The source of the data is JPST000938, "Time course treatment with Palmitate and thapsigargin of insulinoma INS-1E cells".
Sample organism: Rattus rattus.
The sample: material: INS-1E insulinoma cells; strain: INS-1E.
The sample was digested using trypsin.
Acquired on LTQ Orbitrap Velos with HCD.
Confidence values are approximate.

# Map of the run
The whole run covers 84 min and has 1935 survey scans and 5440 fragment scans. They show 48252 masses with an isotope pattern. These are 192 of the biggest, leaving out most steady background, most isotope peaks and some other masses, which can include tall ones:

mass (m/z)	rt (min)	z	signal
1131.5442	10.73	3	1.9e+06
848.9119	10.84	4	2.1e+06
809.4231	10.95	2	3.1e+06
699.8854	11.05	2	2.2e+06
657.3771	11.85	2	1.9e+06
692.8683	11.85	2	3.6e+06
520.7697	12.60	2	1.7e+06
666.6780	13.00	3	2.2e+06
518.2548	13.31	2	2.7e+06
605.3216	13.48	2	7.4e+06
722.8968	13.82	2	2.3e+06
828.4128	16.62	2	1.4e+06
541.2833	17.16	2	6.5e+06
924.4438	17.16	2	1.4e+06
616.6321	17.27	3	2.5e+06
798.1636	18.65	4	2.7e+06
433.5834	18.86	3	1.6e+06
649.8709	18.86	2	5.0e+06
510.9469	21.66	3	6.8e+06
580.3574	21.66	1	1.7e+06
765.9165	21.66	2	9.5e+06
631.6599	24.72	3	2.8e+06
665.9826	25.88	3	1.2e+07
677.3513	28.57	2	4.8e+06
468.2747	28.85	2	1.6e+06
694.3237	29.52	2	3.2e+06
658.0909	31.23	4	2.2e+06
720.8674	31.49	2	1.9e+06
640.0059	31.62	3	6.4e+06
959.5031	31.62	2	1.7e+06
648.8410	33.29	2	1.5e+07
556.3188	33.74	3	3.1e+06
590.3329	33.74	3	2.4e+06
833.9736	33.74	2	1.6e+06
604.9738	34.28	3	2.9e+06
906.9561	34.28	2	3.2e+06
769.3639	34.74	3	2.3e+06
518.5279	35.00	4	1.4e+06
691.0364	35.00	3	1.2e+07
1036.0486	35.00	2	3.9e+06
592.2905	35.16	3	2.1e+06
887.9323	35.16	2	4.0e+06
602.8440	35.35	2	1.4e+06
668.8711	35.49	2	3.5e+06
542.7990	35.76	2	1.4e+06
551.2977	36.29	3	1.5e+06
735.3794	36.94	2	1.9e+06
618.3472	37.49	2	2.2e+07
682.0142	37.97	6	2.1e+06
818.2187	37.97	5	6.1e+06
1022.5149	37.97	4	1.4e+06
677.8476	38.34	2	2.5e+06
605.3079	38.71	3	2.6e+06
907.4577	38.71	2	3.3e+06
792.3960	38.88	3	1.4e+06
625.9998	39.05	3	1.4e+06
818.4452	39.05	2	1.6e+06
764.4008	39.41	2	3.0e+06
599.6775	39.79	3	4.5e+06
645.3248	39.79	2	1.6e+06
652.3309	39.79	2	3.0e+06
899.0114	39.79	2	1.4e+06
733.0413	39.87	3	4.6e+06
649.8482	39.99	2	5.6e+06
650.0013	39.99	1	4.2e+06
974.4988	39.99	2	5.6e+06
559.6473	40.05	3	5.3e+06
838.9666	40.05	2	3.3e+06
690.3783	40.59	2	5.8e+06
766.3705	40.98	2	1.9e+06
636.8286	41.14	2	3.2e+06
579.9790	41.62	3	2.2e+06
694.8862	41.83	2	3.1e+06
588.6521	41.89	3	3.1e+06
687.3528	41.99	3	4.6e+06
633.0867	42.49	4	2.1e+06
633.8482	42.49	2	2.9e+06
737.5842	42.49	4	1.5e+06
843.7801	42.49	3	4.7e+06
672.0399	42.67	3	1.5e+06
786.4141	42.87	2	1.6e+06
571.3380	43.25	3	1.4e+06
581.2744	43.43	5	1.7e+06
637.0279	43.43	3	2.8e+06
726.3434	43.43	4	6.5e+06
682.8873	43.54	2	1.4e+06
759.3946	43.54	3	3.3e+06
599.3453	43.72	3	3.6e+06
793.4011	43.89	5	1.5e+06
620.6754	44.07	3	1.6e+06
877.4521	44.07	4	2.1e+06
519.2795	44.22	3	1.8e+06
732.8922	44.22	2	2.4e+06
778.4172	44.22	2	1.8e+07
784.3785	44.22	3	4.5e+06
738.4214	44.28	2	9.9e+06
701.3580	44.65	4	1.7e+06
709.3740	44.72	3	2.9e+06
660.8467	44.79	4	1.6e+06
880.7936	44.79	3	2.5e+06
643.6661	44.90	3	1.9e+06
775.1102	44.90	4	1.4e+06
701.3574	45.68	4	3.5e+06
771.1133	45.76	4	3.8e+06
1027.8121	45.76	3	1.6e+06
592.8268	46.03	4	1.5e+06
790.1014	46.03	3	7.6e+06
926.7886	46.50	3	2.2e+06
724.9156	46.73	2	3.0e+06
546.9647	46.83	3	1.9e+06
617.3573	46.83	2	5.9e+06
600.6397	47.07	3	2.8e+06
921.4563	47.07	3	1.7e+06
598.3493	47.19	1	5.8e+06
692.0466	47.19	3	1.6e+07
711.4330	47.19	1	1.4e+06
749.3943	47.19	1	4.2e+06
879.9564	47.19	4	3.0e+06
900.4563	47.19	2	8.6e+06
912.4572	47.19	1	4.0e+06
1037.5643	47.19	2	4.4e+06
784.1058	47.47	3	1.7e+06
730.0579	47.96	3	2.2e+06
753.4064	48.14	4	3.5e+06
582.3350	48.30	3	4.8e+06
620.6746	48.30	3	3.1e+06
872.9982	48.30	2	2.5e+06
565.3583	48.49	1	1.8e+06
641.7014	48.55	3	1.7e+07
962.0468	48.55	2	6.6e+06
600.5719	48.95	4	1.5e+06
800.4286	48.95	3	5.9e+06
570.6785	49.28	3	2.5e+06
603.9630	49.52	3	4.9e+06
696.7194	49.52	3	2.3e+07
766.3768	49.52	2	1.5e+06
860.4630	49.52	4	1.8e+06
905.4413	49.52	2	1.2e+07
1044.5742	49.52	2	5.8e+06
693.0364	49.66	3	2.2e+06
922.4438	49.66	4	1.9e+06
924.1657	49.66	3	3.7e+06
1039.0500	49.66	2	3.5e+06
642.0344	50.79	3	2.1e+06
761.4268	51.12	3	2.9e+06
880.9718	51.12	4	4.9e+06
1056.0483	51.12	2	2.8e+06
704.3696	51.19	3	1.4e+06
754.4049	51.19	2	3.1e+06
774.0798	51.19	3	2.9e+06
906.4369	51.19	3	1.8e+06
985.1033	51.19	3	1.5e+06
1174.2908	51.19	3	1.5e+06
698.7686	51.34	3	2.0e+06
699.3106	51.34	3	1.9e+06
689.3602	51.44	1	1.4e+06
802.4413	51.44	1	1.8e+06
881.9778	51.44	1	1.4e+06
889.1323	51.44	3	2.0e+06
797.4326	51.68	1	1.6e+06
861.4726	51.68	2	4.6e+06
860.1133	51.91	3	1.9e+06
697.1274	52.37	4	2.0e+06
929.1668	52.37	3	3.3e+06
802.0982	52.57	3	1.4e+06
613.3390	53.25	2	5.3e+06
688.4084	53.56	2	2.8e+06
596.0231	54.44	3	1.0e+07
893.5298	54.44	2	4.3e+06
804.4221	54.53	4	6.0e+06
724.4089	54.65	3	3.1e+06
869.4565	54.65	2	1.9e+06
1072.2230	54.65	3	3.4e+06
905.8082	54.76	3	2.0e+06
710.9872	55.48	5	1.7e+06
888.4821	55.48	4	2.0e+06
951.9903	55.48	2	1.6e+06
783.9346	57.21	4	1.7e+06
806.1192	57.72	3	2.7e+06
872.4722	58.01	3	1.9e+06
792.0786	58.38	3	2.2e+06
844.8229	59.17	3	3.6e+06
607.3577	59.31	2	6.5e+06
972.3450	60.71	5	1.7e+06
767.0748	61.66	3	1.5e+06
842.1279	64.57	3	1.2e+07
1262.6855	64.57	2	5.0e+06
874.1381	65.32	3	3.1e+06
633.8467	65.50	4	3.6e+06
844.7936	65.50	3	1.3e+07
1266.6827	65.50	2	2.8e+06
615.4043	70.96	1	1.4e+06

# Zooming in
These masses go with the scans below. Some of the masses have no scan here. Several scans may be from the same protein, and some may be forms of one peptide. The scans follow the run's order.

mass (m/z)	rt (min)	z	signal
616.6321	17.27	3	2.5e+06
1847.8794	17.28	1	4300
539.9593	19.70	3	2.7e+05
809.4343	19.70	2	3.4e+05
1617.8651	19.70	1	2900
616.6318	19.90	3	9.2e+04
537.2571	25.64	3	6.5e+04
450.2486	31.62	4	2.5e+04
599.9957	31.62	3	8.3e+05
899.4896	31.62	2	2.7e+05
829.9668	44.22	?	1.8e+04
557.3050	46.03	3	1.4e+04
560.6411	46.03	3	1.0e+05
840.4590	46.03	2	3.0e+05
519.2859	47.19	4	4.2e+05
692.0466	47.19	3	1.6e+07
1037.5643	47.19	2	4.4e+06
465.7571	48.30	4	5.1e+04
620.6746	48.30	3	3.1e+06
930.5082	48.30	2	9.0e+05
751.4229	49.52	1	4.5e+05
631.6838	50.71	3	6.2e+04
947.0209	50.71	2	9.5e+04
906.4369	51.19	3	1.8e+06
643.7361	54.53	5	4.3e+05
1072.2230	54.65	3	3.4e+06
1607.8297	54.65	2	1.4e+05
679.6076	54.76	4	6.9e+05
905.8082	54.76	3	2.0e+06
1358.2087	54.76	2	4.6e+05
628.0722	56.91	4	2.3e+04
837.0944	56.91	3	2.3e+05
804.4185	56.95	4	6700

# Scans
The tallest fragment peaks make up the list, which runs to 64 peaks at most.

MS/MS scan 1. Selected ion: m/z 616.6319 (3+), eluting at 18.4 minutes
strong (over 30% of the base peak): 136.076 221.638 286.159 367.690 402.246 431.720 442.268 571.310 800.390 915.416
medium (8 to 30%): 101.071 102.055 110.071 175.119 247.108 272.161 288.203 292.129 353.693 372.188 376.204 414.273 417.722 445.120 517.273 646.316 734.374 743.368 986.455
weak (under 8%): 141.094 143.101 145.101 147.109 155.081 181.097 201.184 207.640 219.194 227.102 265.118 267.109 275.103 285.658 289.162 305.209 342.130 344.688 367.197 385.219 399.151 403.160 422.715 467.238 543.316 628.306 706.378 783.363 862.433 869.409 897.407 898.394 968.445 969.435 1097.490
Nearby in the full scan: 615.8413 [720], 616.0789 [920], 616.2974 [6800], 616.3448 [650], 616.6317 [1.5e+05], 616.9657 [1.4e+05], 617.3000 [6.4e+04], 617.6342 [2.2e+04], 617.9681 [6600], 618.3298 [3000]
Peak assignments: y1 +R 175.12 | y2 +N 289.16 | y3 +L 402.25 | y4 +D 517.27 | y5 +E 646.32 | y6 +P 743.37 | y6 2+ 372.19 | y7 +G 800.39 | y8 +N[+0.9840] 915.42 | y9 +A 986.46 | b1 +[+304.2054]-H 442.27 | b1 2+ 221.64 | b2 +E 571.31 | b2 2+ 286.16 | b3 +Y 734.37 | b3 2+ 367.69 | b4 +Q 862.43 | b4 2+ 431.72 | b5 2+ +A 467.24 | y3-NH3 385.22 | y5-H2O 628.31 | y7-NH3 783.36 | y8-H2O 897.41 | y8-NH3 898.39 | y9-H2O 968.45 | y9-NH3 969.44 | y10-NH3 1097.49 | b4-H2O 2+ 422.72 | a1 414.27 | a2 543.32 | a3 706.38 | int(GP) 155.08 | int(PE) 227.10 | int(YQ) 292.13 | int(PED) 342.13 | int(N[+0.9840]GPE) 399.15 | Imm-Q 101.07 | Imm-E 102.06 | Imm-H 110.07 | Imm-Y 136.08 | whole tag 305.21
Best candidate: [+304.2054]-HEYQAN[+0.9840]GPEDLNR - 0.99

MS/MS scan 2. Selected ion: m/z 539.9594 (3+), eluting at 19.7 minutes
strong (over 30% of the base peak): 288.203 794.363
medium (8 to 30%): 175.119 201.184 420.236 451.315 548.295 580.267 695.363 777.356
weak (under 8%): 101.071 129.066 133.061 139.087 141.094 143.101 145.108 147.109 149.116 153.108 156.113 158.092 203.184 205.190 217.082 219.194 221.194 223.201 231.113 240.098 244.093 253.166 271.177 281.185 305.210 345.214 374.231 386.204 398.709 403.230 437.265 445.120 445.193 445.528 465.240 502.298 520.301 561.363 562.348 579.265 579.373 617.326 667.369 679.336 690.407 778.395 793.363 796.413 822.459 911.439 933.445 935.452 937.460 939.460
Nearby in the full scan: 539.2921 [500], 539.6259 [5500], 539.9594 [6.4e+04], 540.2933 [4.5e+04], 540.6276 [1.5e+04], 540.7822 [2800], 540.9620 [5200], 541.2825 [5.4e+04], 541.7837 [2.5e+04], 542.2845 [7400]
Peak assignments: y1 +K[+304.2054] 451.32 | y2 +Q 579.37 | y4 +DQ 822.46 | b1 +[+304.2054]-D 420.24 | b2 +Q 548.30 | b3 +F 695.36 | b4 +T 796.41 | b5 +D 911.44 | y2-H2O 561.36 | y2-NH3 562.35 | y3-NH3 690.41 | b4-H2O 778.40 | a2 520.30 | a3 667.37 | Imm-Q 101.07 | whole tag 305.21
Best candidate: [+304.2054]-DQFTDQQK[+304.2054] - 0.99

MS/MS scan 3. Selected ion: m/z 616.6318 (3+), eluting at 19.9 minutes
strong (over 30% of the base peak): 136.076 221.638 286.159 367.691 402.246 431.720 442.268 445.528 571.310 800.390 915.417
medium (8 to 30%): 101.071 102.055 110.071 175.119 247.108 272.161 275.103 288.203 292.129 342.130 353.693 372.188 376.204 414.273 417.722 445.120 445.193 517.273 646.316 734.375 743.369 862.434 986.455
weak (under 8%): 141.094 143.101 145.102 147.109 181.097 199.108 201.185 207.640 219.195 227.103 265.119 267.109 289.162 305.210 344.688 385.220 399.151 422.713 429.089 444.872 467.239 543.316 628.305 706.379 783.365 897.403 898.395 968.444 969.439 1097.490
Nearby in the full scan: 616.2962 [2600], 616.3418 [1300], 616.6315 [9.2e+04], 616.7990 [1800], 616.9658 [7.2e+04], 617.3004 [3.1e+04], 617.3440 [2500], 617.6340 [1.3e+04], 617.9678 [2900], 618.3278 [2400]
The same precursor as scan 1, but 2 min later. The peaks in common include scan 1's y3, y4, y5, y6, y6 2+, y7, y8 and y9.
Peak assignments: y1 +R 175.12 | y2 +N 289.16 | y3 +L 402.25 | y4 +D 517.27 | y5 +E 646.32 | y6 +P 743.37 | y6 2+ 372.19 | y7 +G 800.39 | y8 +N[+0.9840] 915.42 | y9 +A 986.46 | b1 +[+304.2054]-H 442.27 | b1 2+ 221.64 | b2 +E 571.31 | b2 2+ 286.16 | b3 +Y 734.38 | b3 2+ 367.69 | b4 +Q 862.43 | b4 2+ 431.72 | b5 2+ +A 467.24 | y3-NH3 385.22 | y5-H2O 628.31 | y7-NH3 783.37 | y8-H2O 897.40 | y8-NH3 898.40 | y9-H2O 968.44 | y10-NH3 1097.49 | b4-H2O 2+ 422.71 | a1 414.27 | a2 543.32 | a3 706.38 | int(PE-CO) 199.11 | int(PE) 227.10 | int(YQ) 292.13 | int(PED) 342.13 | int(N[+0.9840]GPE) 399.15 | Imm-Q 101.07 | Imm-E 102.06 | Imm-H 110.07 | Imm-Y 136.08 | whole tag 305.21 | y9-H2O iso1 969.44
Best candidate: [+304.2054]-HEYQAN[+0.9840]GPEDLNR - 0.99

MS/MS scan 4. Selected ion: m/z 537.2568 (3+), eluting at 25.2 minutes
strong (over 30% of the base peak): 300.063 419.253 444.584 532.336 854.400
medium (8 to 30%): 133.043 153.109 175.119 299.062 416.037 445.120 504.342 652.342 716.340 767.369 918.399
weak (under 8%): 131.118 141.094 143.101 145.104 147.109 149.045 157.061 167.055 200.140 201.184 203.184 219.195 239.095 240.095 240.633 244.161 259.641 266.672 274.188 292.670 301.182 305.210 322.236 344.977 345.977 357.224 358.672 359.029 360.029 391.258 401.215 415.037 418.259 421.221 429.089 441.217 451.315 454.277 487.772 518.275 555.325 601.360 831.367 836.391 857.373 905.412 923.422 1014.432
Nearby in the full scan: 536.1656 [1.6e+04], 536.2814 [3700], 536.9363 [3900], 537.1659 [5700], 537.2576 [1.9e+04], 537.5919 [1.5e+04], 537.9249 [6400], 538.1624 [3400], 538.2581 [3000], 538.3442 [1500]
Peak assignments: y1 +R 175.12 | y2 +V 274.19 | y3 +M[+15.9949] 421.22 | y4 +P 518.28 | y4 2+ 259.64 | y6 +DT[-18.0106] 716.34 | y6 2+ 358.67 | y7 +D 831.37 | y8 +S 918.40 | b1 +[+304.2054]-N 419.25 | b2 +L 532.34 | y3-CH4SO 357.22 | y4-CH4SO 454.28 | y6-CH4SO 652.34 | y7-CH4SO 767.37 | y8-CH4SO 854.40 | y9-CH4SO 1014.43 | a1 391.26 | a2 504.34 | Imm-C(cam) 133.04 | whole tag 305.21
Best candidate: [+304.2054]-NLC[+57.0215]SDDT[-18.0106]PM[+15.9949]VR - 0.45; or [+304.2054]-NLC[+57.0215]SDD[-18.0106]TPM[+15.9949]VR - 0.35; or [+304.2054]-NLC[+57.0215]SD[-18.0106]DTPM[+15.9949]VR - 0.05
Same sequence; the site is what is uncertain.

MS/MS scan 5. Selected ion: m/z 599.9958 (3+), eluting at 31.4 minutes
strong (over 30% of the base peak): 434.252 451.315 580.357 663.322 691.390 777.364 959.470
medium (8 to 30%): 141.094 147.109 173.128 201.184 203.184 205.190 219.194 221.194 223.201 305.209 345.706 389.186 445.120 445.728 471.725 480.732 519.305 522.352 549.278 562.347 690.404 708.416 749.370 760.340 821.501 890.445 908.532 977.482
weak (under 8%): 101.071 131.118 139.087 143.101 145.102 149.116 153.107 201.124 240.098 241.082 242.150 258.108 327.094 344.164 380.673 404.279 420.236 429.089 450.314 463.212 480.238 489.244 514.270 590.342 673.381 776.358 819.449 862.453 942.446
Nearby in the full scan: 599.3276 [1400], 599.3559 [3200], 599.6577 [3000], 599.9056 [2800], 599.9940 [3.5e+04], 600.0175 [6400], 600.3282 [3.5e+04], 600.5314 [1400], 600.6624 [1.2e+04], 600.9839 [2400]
Peak assignments: y1 +K[+304.2054] 451.32 | y2 +E 580.36 | y3 +Q 708.42 | y4 +L 821.50 | y5 +S 908.53 | b1 +[+304.2054]-E 434.25 | b2 +D 549.28 | b3 +N 663.32 | b4 +N 777.36 | b5 +L 890.45 | b6 +S 977.48 | y2-H2O 562.35 | y3-H2O 690.40 | y3-NH3 691.39 | y3-H2O 2+ 345.71 | b4-NH3 760.34 | b6-H2O 959.47 | a4 749.37 | a5 862.45 | int(LS-CO) 173.13 | int(LS) 201.12 | int(QE-H2O) 240.10 | int(LQ) 242.15 | int(QE) 258.11 | Imm-Q 101.07 | whole tag 305.21
Best candidate: [+304.2054]-EDNNLSLQEK[+304.2054] - 0.99

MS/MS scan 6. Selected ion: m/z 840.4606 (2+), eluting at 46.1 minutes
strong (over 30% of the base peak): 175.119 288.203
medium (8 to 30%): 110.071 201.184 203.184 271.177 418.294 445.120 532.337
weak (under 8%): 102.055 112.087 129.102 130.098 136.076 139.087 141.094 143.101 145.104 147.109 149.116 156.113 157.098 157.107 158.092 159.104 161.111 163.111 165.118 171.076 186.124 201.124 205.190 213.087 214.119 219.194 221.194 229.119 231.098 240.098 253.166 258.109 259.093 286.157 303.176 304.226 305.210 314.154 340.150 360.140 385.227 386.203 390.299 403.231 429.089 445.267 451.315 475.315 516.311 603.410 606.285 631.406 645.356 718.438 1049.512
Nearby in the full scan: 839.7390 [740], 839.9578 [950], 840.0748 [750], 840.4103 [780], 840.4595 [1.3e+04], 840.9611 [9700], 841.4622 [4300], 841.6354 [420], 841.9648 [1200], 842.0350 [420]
Peak assignments: y1 +R 175.12 | y2 +I 288.20 | y3 +D 403.23 | y4 +L 516.31 | y5 +E 645.36 | y9 1049.51 | b1 +[+304.2054]-L 418.29 | b2 +G 475.32 | b3 +G 532.34 | b4 +V 631.41 | b5 +S 718.44 | y1-H2O 157.11 | y1-NH3 158.09 | y2-NH3 271.18 | y3-H2O 385.23 | y3-NH3 386.20 | a1 390.30 | a4 603.41 | int(GV-CO) 129.10 | int(GV) 157.10 | int(LD-CO) 201.12 | int(TE-H2O) 213.09 | int(GGV) 214.12 | int(LD) 229.12 | int(TE) 231.10 | int(EE) 259.09 | int(TEE) 360.14 | Imm-E 102.06 | Imm-R-NH3 112.09 | whole tag 305.21
Best candidate: [+304.2054]-LGGVSSTEELDIR - 0.99

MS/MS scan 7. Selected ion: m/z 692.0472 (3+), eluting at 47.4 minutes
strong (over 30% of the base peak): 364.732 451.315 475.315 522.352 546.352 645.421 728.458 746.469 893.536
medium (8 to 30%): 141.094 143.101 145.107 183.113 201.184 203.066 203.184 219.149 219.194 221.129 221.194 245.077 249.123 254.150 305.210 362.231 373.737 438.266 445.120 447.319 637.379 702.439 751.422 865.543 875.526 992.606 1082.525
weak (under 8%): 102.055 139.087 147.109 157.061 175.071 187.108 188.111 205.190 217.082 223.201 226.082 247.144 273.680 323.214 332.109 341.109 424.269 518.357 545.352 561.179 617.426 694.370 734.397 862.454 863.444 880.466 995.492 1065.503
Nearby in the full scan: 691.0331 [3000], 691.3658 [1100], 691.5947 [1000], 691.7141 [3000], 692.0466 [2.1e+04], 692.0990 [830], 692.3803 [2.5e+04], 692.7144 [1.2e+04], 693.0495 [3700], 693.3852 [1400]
Peak assignments: y1 +K[+304.2054] 451.32 | y2 +A 522.35 | y3 +D 637.38 | y4 +N 751.42 | y5 +E 880.47 | y6 +D 995.49 | y7 +S 1082.53 | b1 +[+304.2054]-G 362.23 | b2 +L 475.32 | b3 +A 546.35 | b4 +V 645.42 | b5 +T 746.47 | b6 +F 893.54 | b7 +V 992.61 | y4-NH3 734.40 | y5-H2O 862.45 | y5-NH3 863.44 | y7-NH3 1065.50 | b5-H2O 728.46 | b6-H2O 875.53 | a2 447.32 | a3 518.36 | a4 617.43 | a6 865.54 | int(SD-CO) 175.07 | int(VS) 187.11 | int(SD) 203.07 | int(DE-CO) 217.08 | int(FV-CO) 219.15 | int(TF-CO) 221.13 | int(DE) 245.08 | int(FV) 247.14 | int(TF) 249.12 | int(SDE) 332.11 | Imm-E 102.06 | whole tag 305.21
Best candidate: [+304.2054]-GLAVTFVSDENDAK[+304.2054] - 0.99

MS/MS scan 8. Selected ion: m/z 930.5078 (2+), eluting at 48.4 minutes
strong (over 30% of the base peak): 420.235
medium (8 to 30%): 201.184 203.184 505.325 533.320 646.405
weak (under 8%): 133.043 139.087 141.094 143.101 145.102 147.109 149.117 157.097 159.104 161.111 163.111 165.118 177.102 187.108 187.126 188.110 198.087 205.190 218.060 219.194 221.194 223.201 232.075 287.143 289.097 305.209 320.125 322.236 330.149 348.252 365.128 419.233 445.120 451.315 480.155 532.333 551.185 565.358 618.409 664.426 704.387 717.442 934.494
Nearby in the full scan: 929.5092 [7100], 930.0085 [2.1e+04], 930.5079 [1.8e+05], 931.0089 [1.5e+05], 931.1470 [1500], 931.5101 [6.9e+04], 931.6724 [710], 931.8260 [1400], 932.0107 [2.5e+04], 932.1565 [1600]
Peak assignments: y1 +K[+304.2054] 451.32 | y2 +N 565.36 | y3 +V 664.43 | b1 +[+304.2054]-D 420.24 | b2 +I 533.32 | b3 +I 646.41 | b4 +A 717.44 | b6 +C[+57.0215]G 934.49 | a2 505.33 | a3 618.41 | int(C[+57.0215]G) 218.06 | int(AC[+57.0215]) 232.08 | int(AC[+57.0215]G) 289.10 | int(GFD) 320.13 | int(C[+57.0215]GF) 365.13 | int(C[+57.0215]GFD) 480.16 | Imm-C(cam) 133.04 | whole tag 305.21
Best candidate: [+304.2054]-DIIAC[+57.0215]GFDVNK[+304.2054] - 0.99

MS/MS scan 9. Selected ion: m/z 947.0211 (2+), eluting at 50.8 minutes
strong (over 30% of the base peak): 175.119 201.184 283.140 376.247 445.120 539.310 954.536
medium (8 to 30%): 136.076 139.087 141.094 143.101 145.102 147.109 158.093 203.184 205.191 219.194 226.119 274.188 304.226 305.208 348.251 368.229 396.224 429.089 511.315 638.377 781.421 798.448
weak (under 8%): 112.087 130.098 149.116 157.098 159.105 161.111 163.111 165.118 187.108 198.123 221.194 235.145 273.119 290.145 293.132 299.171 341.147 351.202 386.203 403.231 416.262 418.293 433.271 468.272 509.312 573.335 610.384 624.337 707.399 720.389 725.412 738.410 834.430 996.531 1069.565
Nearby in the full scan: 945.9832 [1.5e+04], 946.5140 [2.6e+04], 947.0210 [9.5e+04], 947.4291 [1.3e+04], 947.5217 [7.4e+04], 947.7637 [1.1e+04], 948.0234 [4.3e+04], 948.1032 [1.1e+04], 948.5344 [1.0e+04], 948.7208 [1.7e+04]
Peak assignments: y1 +R 175.12 | y2 +D 290.15 | y3 +L 403.23 | y5 +GI 573.34 | y7 +PQ 798.45 | y9 +GV 954.54 | y10 +D 1069.57 | b1 +[+304.2054]-A 376.25 | b2 +Y 539.31 | b3 +V 638.38 | b4 +S 725.41 | b7 +VDG 996.53 | y1-NH3 158.09 | y2-NH3 273.12 | y3-NH3 386.20 | y7-NH3 781.42 | b4-H2O 707.40 | a1 348.25 | a2 511.32 | a3 610.38 | int(GV) 157.10 | int(VS) 187.11 | int(PQ-CO) 198.12 | int(PQ) 226.12 | int(PQG) 283.14 | int(QGI) 299.17 | int(PQGI) 396.22 | int(PQGIL) 509.31 | int(PQGILD) 624.34 | Imm-R-NH3 112.09 | Imm-Y 136.08 | whole tag 305.21
Best candidate: [+304.2054]-AYVSVDGVPQGILDR - 0.99

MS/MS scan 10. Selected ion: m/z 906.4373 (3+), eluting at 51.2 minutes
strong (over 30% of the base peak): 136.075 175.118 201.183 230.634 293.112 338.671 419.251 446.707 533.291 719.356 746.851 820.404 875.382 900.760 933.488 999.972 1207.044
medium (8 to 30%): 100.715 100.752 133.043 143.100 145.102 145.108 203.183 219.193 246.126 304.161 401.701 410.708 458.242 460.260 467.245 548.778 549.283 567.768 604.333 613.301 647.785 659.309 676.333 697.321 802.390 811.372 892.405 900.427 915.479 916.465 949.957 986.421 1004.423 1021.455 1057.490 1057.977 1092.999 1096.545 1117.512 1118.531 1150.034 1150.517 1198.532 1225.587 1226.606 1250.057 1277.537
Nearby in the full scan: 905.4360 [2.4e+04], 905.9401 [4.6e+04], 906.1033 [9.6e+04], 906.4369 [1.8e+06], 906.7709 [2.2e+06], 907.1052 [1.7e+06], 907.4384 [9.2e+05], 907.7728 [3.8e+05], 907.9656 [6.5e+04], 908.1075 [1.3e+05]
Peak assignments: y1 +R 175.12 | y2 +E 304.16 | y3 +R 460.26 | y3 2+ 230.63 | y5 +SE 676.33 | y5 2+ 338.67 | y7 +SE 892.41 | y7 2+ 446.71 | y8 +E 1021.46 | y9 2+ +L 567.77 | y10 2+ +C[+57.0215] 647.79 | y11 2+ +V 697.32 | y12 2+ +V 746.85 | y13 2+ +E 811.37 | y16 2+ +TLY 999.97 | y17 2+ +D 1057.49 | y18 2+ +A 1093.00 | y19 2+ +N 1150.03 | b1 +[+304.2054]-N 419.25 | b2 +N 533.29 | b3 +A 604.33 | b4 +D 719.36 | b5 +T 820.40 | b6 +L 933.49 | b7 +Y 1096.55 | b8 +E 1225.59 | y5-NH3 659.31 | y7-NH3 875.38 | y8-NH3 1004.42 | y9-NH3 1117.51 | y10-NH3 1277.54 | b5-H2O 802.39 | b6-H2O 915.48 | b6-NH3 916.47 | precursor-H2O 3+ 900.43 | precursor-NH3 3+ 900.76 | int(YE) 293.11 | Imm-C(cam) 133.04 | Imm-Y 136.08 | y17 2+ iso1 1057.98 | y9-NH3 iso1 1118.53 | y19 2+ iso1 1150.52 | b8 iso1 1226.61
Best candidate: [+304.2054]-NNADTLYEVVC[+57.0215]LESESERER - 0.99

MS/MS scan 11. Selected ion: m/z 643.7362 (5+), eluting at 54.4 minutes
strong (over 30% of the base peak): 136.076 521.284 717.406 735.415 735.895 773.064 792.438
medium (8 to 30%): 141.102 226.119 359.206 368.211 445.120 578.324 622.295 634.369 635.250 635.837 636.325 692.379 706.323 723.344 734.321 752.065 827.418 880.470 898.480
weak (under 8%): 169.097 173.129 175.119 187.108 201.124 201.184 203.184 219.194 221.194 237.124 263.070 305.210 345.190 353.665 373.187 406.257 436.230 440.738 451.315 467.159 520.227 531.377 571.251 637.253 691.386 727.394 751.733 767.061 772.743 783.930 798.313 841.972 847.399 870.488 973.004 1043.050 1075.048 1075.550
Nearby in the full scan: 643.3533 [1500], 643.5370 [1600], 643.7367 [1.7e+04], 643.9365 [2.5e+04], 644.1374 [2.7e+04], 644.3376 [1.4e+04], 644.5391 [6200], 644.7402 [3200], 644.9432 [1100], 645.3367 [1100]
Peak assignments: y1 +R 175.12 | y3 +NF 436.23 | y5 +GE 622.30 | y6 +T 723.34 | y7 2+ +K[+304.2054] 578.32 | y8 2+ +D 635.84 | y9 2+ +I 692.38 | y10 2+ +S 735.90 | y11 2+ +I 792.44 | y12 2+ +V 841.97 | y14 2+ +M[+15.9949]D 973.00 | y16 2+ +GF 1075.05 | y18 3+ +PA 773.06 | y19 3+ +Y 827.42 | b1 +[+304.2054]-T 406.26 | b2 +D 521.28 | b3 +I 634.37 | b4 +T 735.42 | b5 +Y 898.48 | y11-NH3 2+ 783.93 | y16-CH4SO 2+ 1043.05 | b4-H2O 717.41 | b5-H2O 880.47 | a5 870.49 | int(PA-CO) 141.10 | int(PA) 169.10 | int(IS-CO) 173.13 | int(IS) 201.12 | int(PAG) 226.12 | int(M[+15.9949]D) 263.07 | int(PAGF) 373.19 | int(GFM[+15.9949]D) 467.16 | int(PAGFM[+15.9949]) 520.23 | int(PAGFM[+15.9949]D) 635.25 | Imm-Y 136.08 | whole tag 305.21 | y16 2+ iso1 1075.55
Best candidate: [+304.2054]-TDITYPAGFM[+15.9949]DVISIDK[+304.2054]TGENFR - 0.99

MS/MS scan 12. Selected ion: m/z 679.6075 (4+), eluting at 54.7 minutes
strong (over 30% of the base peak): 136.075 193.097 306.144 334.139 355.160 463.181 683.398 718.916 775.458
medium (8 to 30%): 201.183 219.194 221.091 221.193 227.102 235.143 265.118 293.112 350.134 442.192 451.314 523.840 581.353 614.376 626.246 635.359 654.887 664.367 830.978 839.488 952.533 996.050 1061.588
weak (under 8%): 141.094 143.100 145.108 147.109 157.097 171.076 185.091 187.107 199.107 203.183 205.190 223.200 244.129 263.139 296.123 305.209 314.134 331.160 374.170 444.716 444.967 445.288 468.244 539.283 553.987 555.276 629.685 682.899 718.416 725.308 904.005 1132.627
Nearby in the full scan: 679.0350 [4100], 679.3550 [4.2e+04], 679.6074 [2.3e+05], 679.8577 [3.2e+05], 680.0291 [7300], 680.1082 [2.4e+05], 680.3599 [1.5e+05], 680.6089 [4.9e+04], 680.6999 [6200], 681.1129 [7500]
Peak assignments: y1 +K[+304.2054] 451.31 | y2 +Y 614.38 | y3 2+ +K[+304.2054] 523.84 | y4 2+ +D 581.35 | y5 2+ +F 654.89 | y6 2+ +G 683.40 | y7 2+ +A 718.92 | y8 2+ +L 775.46 | y9 2+ +Q 839.49 | y10 2+ +E 904.01 | y11 2+ +P 952.53 | y11 3+ 635.36 | y12 2+ +S 996.05 | y12 3+ 664.37 | b2 +[+42.0106]-AG 171.08 | b3 +Y 334.14 | b4 +E 463.18 | b5 +Y 626.25 | b6 +V 725.31 | y9-NH3 2+ 830.98 | a3 306.14 | int(SP-CO) 157.10 | int(SP) 185.09 | int(VS) 187.11 | int(GY-CO) 193.10 | int(PE-CO) 199.11 | int(GY) 221.09 | int(PE) 227.10 | int(YV-CO) 235.14 | int(YV) 263.14 | int(YE-CO) 265.12 | int(YE) 293.11 | int(SPE-H2O) 296.12 | int(SPE) 314.13 | int(GYE) 350.13 | int(PEQ) 355.16 | int(SPEQ) 442.19 | int(PEQL) 468.24 | int(PEQLA) 539.28 | Imm-Y 136.08 | whole tag 305.21
Best candidate: [+42.0106]-AGYEYVSPEQLAGFDK[+304.2054]YK[+304.2054] - 0.99

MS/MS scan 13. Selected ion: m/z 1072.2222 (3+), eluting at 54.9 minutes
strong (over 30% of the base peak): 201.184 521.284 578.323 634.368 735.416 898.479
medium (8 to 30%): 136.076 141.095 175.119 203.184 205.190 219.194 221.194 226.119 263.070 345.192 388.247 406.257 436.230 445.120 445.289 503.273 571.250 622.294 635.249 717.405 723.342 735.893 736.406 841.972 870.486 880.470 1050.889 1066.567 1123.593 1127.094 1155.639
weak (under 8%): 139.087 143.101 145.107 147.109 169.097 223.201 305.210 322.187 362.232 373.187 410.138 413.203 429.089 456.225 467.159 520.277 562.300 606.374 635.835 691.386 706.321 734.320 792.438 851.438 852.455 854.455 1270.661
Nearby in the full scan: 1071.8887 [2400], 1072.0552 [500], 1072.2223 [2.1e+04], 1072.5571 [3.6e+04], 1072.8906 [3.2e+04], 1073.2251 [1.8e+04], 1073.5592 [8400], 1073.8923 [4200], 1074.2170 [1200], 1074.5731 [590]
Same neutral mass as scan 11, at another charge. The peaks in common include that scan's y3, y5, y6, y7 2+, y8 2+, y10 2+, y11 2+ and y12 2+.
Peak assignments: y1 +R 175.12 | y2 +F 322.19 | y3 +N 436.23 | y5 +GE 622.29 | y6 +T 723.34 | y7 +K[+304.2054] 1155.64 | y7 2+ 578.32 | y8 2+ +D 635.84 | y10 2+ +SI 735.89 | y11 2+ +I 792.44 | y12 2+ +V 841.97 | b1 +[+304.2054]-T 406.26 | b2 +D 521.28 | b3 +I 634.37 | b4 +T 735.42 | b5 +Y 898.48 | b7 +PA 1066.57 | b8 +G 1123.59 | b9 +F 1270.66 | y6-NH3 706.32 | b2-H2O 503.27 | b4-H2O 717.41 | b5-H2O 880.47 | a3 606.37 | a5 870.49 | precursor-CH4SO 3+ 1050.89 | int(PA) 169.10 | int(PAG) 226.12 | int(M[+15.9949]D) 263.07 | int(PAGF) 373.19 | int(FM[+15.9949]D) 410.14 | int(GFM[+15.9949]D) 467.16 | int(PAGFM[+15.9949]D) 635.25 | Imm-Y 136.08 | whole tag 305.21 | y10 2+ iso1 736.41
Best candidate: [+304.2054]-TDITYPAGFM[+15.9949]DVISIDK[+304.2054]TGENFR - 0.99

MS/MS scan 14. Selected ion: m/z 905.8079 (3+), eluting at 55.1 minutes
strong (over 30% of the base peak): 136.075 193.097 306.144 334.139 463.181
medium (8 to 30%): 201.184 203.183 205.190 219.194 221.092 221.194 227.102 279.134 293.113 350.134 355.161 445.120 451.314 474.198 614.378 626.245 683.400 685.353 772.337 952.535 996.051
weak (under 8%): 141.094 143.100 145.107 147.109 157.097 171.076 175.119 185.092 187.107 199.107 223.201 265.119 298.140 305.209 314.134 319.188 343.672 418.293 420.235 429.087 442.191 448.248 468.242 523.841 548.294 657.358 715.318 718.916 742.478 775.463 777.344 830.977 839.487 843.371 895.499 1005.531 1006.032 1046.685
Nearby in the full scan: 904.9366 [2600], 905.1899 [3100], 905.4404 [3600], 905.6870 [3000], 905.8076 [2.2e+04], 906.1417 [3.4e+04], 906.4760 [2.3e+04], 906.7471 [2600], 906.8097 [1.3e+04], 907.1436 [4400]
Same neutral mass as scan 12, at another charge and at about the same time. Shared peaks include scan 12's y2, y3 2+, y6 2+, y7 2+, y8 2+, y9 2+, y11 2+ and y12 2+.
Peak assignments: y1 +K[+304.2054] 451.31 | y2 +Y 614.38 | y3 +K[+304.2054] 1046.69 | y3 2+ 523.84 | y6 2+ +GFD 683.40 | y7 2+ +A 718.92 | y8 2+ +L 775.46 | y9 2+ +Q 839.49 | y11 2+ +PE 952.54 | y12 2+ +S 996.05 | b2 +[+42.0106]-AG 171.08 | b3 +Y 334.14 | b4 +E 463.18 | b5 +Y 626.25 | y9-NH3 2+ 830.98 | y10-NH3 2+ 895.50 | a3 306.14 | int(SP-CO) 157.10 | int(SP) 185.09 | int(VS) 187.11 | int(GY-CO) 193.10 | int(PE-CO) 199.11 | int(GY) 221.09 | int(PE) 227.10 | int(YE-CO) 265.12 | int(YE) 293.11 | int(SPE) 314.13 | int(GYE) 350.13 | int(PEQ) 355.16 | int(SPEQ) 442.19 | int(PEQL) 468.24 | Imm-Y 136.08 | whole tag 305.21
Best candidate: [+42.0106]-AGYEYVSPEQLAGFDK[+304.2054]YK[+304.2054] - 0.99

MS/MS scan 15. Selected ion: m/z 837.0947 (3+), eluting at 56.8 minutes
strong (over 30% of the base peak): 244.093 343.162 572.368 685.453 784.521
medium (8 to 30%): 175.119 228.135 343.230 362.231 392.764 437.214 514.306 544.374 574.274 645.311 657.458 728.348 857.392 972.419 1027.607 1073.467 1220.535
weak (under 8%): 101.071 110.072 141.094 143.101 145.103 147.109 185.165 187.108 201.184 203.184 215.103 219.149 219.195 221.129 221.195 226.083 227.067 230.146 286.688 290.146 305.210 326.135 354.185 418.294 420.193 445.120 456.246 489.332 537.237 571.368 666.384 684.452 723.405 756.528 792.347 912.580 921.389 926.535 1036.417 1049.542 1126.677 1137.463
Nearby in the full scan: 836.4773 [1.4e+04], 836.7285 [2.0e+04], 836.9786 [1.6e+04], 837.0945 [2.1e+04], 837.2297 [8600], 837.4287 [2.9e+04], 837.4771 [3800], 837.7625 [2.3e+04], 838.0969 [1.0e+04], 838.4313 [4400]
Peak assignments: y1 +R 175.12 | y2 +D 290.15 | y3 +F 437.21 | y4 +H 574.27 | y5 +A 645.31 | y6 +M[+15.9949] 792.35 | y7 +E 921.39 | y8 +D 1036.42 | y9 +T 1137.46 | b1 +[+304.2054]-G 362.23 | b3 +PL 572.37 | b4 +L 685.45 | b5 +V 784.52 | b6 +Q 912.58 | b7 +D 1027.61 | b8 +V 1126.68 | y6-CH4SO 728.35 | y7-CH4SO 857.39 | y8-CH4SO 972.42 | y9-CH4SO 1073.47 | y10-CH4SO 1220.54 | a3 544.37 | a4 657.46 | a5 756.53 | int(DV-CO) 187.11 | int(DV) 215.10 | int(VQ) 228.14 | int(QD) 244.09 | int(VQD) 343.16 | int(LVQD) 456.25 | int(PLLVQD) 666.38 | Imm-Q 101.07 | Imm-H 110.07 | whole tag 305.21
Best candidate: [+304.2054]-GPLLVQDVVFTDEM[+15.9949]AHFDR - 0.99

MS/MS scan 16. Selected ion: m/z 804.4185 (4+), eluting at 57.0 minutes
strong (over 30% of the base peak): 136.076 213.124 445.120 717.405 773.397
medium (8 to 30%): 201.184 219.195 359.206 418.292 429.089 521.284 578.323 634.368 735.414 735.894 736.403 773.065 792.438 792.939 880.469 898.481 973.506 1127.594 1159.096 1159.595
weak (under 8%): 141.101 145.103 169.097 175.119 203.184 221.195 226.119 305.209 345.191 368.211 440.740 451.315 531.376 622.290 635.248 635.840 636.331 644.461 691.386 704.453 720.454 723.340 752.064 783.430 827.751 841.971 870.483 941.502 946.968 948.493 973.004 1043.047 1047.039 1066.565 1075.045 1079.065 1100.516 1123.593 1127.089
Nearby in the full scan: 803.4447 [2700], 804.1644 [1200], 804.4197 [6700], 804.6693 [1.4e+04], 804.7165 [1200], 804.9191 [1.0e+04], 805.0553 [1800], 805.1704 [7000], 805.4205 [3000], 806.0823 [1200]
The same neutral mass as scan 13, in a different charge state, but 2 min later. Recurring here: scan 13's y1, y5, y6, y7 2+, y8 2+, y10 2+, y11 2+ and y12 2+.
Peak assignments: y1 +R 175.12 | y5 622.29 | y6 +T 723.34 | y7 2+ +K[+304.2054] 578.32 | y8 2+ +D 635.84 | y10 2+ +SI 735.89 | y11 2+ +I 792.44 | y12 2+ +V 841.97 | y14 2+ +M[+15.9949]D 973.00 | y16 2+ +GF 1075.05 | y18 2+ +PA 1159.10 | y18 3+ 773.07 | b2 +[+304.2054]-TD 521.28 | b3 +I 634.37 | b4 +T 735.41 | b5 +Y 898.48 | b7 +PA 1066.57 | b8 +G 1123.59 | y11-H2O 2+ 783.43 | y16-CH4SO 2+ 1043.05 | y18-CH4SO 2+ 1127.09 | b4-H2O 717.41 | b5-H2O 880.47 | a5 870.48 | int(PA-CO) 141.10 | int(PA) 169.10 | int(PAG) 226.12 | int(PAGFM[+15.9949]D) 635.25 | Imm-Y 136.08 | whole tag 305.21 | y8 2+ iso1 636.33 | y10 2+ iso1 736.40 | y11 2+ iso1 792.94 | y18-CH4SO 2+ iso1 1127.59 | y18 2+ iso1 1159.60
Best candidate: [+304.2054]-TDITYPAGFM[+15.9949]DVISIDK[+304.2054]TGENFR - 0.99

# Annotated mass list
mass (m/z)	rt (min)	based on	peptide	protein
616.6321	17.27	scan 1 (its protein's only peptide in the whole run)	[+304.2054]-HEYQAN[+0.9840]GPEDLNR	Dstn (rests on one peptide)
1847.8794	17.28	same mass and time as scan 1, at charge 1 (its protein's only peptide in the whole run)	[+304.2054]-HEYQAN[+0.9840]GPEDLNR	Dstn (rests on one peptide)
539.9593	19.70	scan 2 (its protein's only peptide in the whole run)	[+304.2054]-DQFTDQQK[+304.2054]	Myo1b (rests on one peptide)
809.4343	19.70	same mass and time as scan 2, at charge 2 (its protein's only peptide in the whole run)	[+304.2054]-DQFTDQQK[+304.2054]	Myo1b (rests on one peptide)
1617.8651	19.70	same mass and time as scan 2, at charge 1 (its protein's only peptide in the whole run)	[+304.2054]-DQFTDQQK[+304.2054]	Myo1b (rests on one peptide)
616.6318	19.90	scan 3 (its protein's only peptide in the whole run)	[+304.2054]-HEYQAN[+0.9840]GPEDLNR	Dstn (rests on one peptide)
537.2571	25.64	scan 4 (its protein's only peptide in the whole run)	[+304.2054]-NLC[+57.0215]SDDT[-18.0106]PM[+15.9949]VR (site uncertain)	Ppp2r1a (rests on one peptide)
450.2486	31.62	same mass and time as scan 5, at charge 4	[+304.2054]-EDNNLSLQEK[+304.2054]	Iqgap1
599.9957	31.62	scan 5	[+304.2054]-EDNNLSLQEK[+304.2054]	Iqgap1
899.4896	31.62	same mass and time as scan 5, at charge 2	[+304.2054]-EDNNLSLQEK[+304.2054]	Iqgap1
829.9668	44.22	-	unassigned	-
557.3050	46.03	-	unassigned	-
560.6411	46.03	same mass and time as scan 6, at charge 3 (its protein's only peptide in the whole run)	[+304.2054]-LGGVSSTEELDIR	Rnf20 (rests on one peptide)
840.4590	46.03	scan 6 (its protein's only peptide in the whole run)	[+304.2054]-LGGVSSTEELDIR	Rnf20 (rests on one peptide)
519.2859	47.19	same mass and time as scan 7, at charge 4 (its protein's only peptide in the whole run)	[+304.2054]-GLAVTFVSDENDAK[+304.2054]	Ddx39a (rests on one peptide)
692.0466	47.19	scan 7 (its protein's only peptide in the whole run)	[+304.2054]-GLAVTFVSDENDAK[+304.2054]	Ddx39a (rests on one peptide)
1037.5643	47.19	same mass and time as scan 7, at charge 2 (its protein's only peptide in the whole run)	[+304.2054]-GLAVTFVSDENDAK[+304.2054]	Ddx39a (rests on one peptide)
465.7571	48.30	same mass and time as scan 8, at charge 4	[+304.2054]-DIIAC[+57.0215]GFDVNK[+304.2054]	Wars1
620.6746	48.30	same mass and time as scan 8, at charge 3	[+304.2054]-DIIAC[+57.0215]GFDVNK[+304.2054]	Wars1
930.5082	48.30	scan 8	[+304.2054]-DIIAC[+57.0215]GFDVNK[+304.2054]	Wars1
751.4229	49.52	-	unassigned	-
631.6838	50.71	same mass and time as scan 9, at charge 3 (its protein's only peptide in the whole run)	[+304.2054]-AYVSVDGVPQGILDR	Glb1 (rests on one peptide)
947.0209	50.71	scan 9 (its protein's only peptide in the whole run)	[+304.2054]-AYVSVDGVPQGILDR	Glb1 (rests on one peptide)
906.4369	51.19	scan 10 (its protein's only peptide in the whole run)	[+304.2054]-NNADTLYEVVC[+57.0215]LESESERER	Rabgap1 (rests on one peptide)
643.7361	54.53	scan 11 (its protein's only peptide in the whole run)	[+304.2054]-TDITYPAGFM[+15.9949]DVISIDK[+304.2054]TGENFR	Rps4x (rests on one peptide)
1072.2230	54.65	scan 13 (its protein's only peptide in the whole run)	[+304.2054]-TDITYPAGFM[+15.9949]DVISIDK[+304.2054]TGENFR	Rps4x (rests on one peptide)
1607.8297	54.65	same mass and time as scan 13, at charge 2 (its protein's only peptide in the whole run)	[+304.2054]-TDITYPAGFM[+15.9949]DVISIDK[+304.2054]TGENFR	Rps4x (rests on one peptide)
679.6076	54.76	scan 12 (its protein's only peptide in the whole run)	[+42.0106]-AGYEYVSPEQLAGFDK[+304.2054]YK[+304.2054]	Selenoi (rests on one peptide)
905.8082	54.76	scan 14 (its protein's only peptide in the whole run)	[+42.0106]-AGYEYVSPEQLAGFDK[+304.2054]YK[+304.2054]	Selenoi (rests on one peptide)
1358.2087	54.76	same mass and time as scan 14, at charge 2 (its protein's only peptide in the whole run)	[+42.0106]-AGYEYVSPEQLAGFDK[+304.2054]YK[+304.2054]	Selenoi (rests on one peptide)
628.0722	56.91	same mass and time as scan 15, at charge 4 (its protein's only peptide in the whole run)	[+304.2054]-GPLLVQDVVFTDEM[+15.9949]AHFDR	Cat (rests on one peptide)
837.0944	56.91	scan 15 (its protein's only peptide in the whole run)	[+304.2054]-GPLLVQDVVFTDEM[+15.9949]AHFDR	Cat (rests on one peptide)
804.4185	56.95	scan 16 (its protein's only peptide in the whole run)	[+304.2054]-TDITYPAGFM[+15.9949]DVISIDK[+304.2054]TGENFR	Rps4x (rests on one peptide)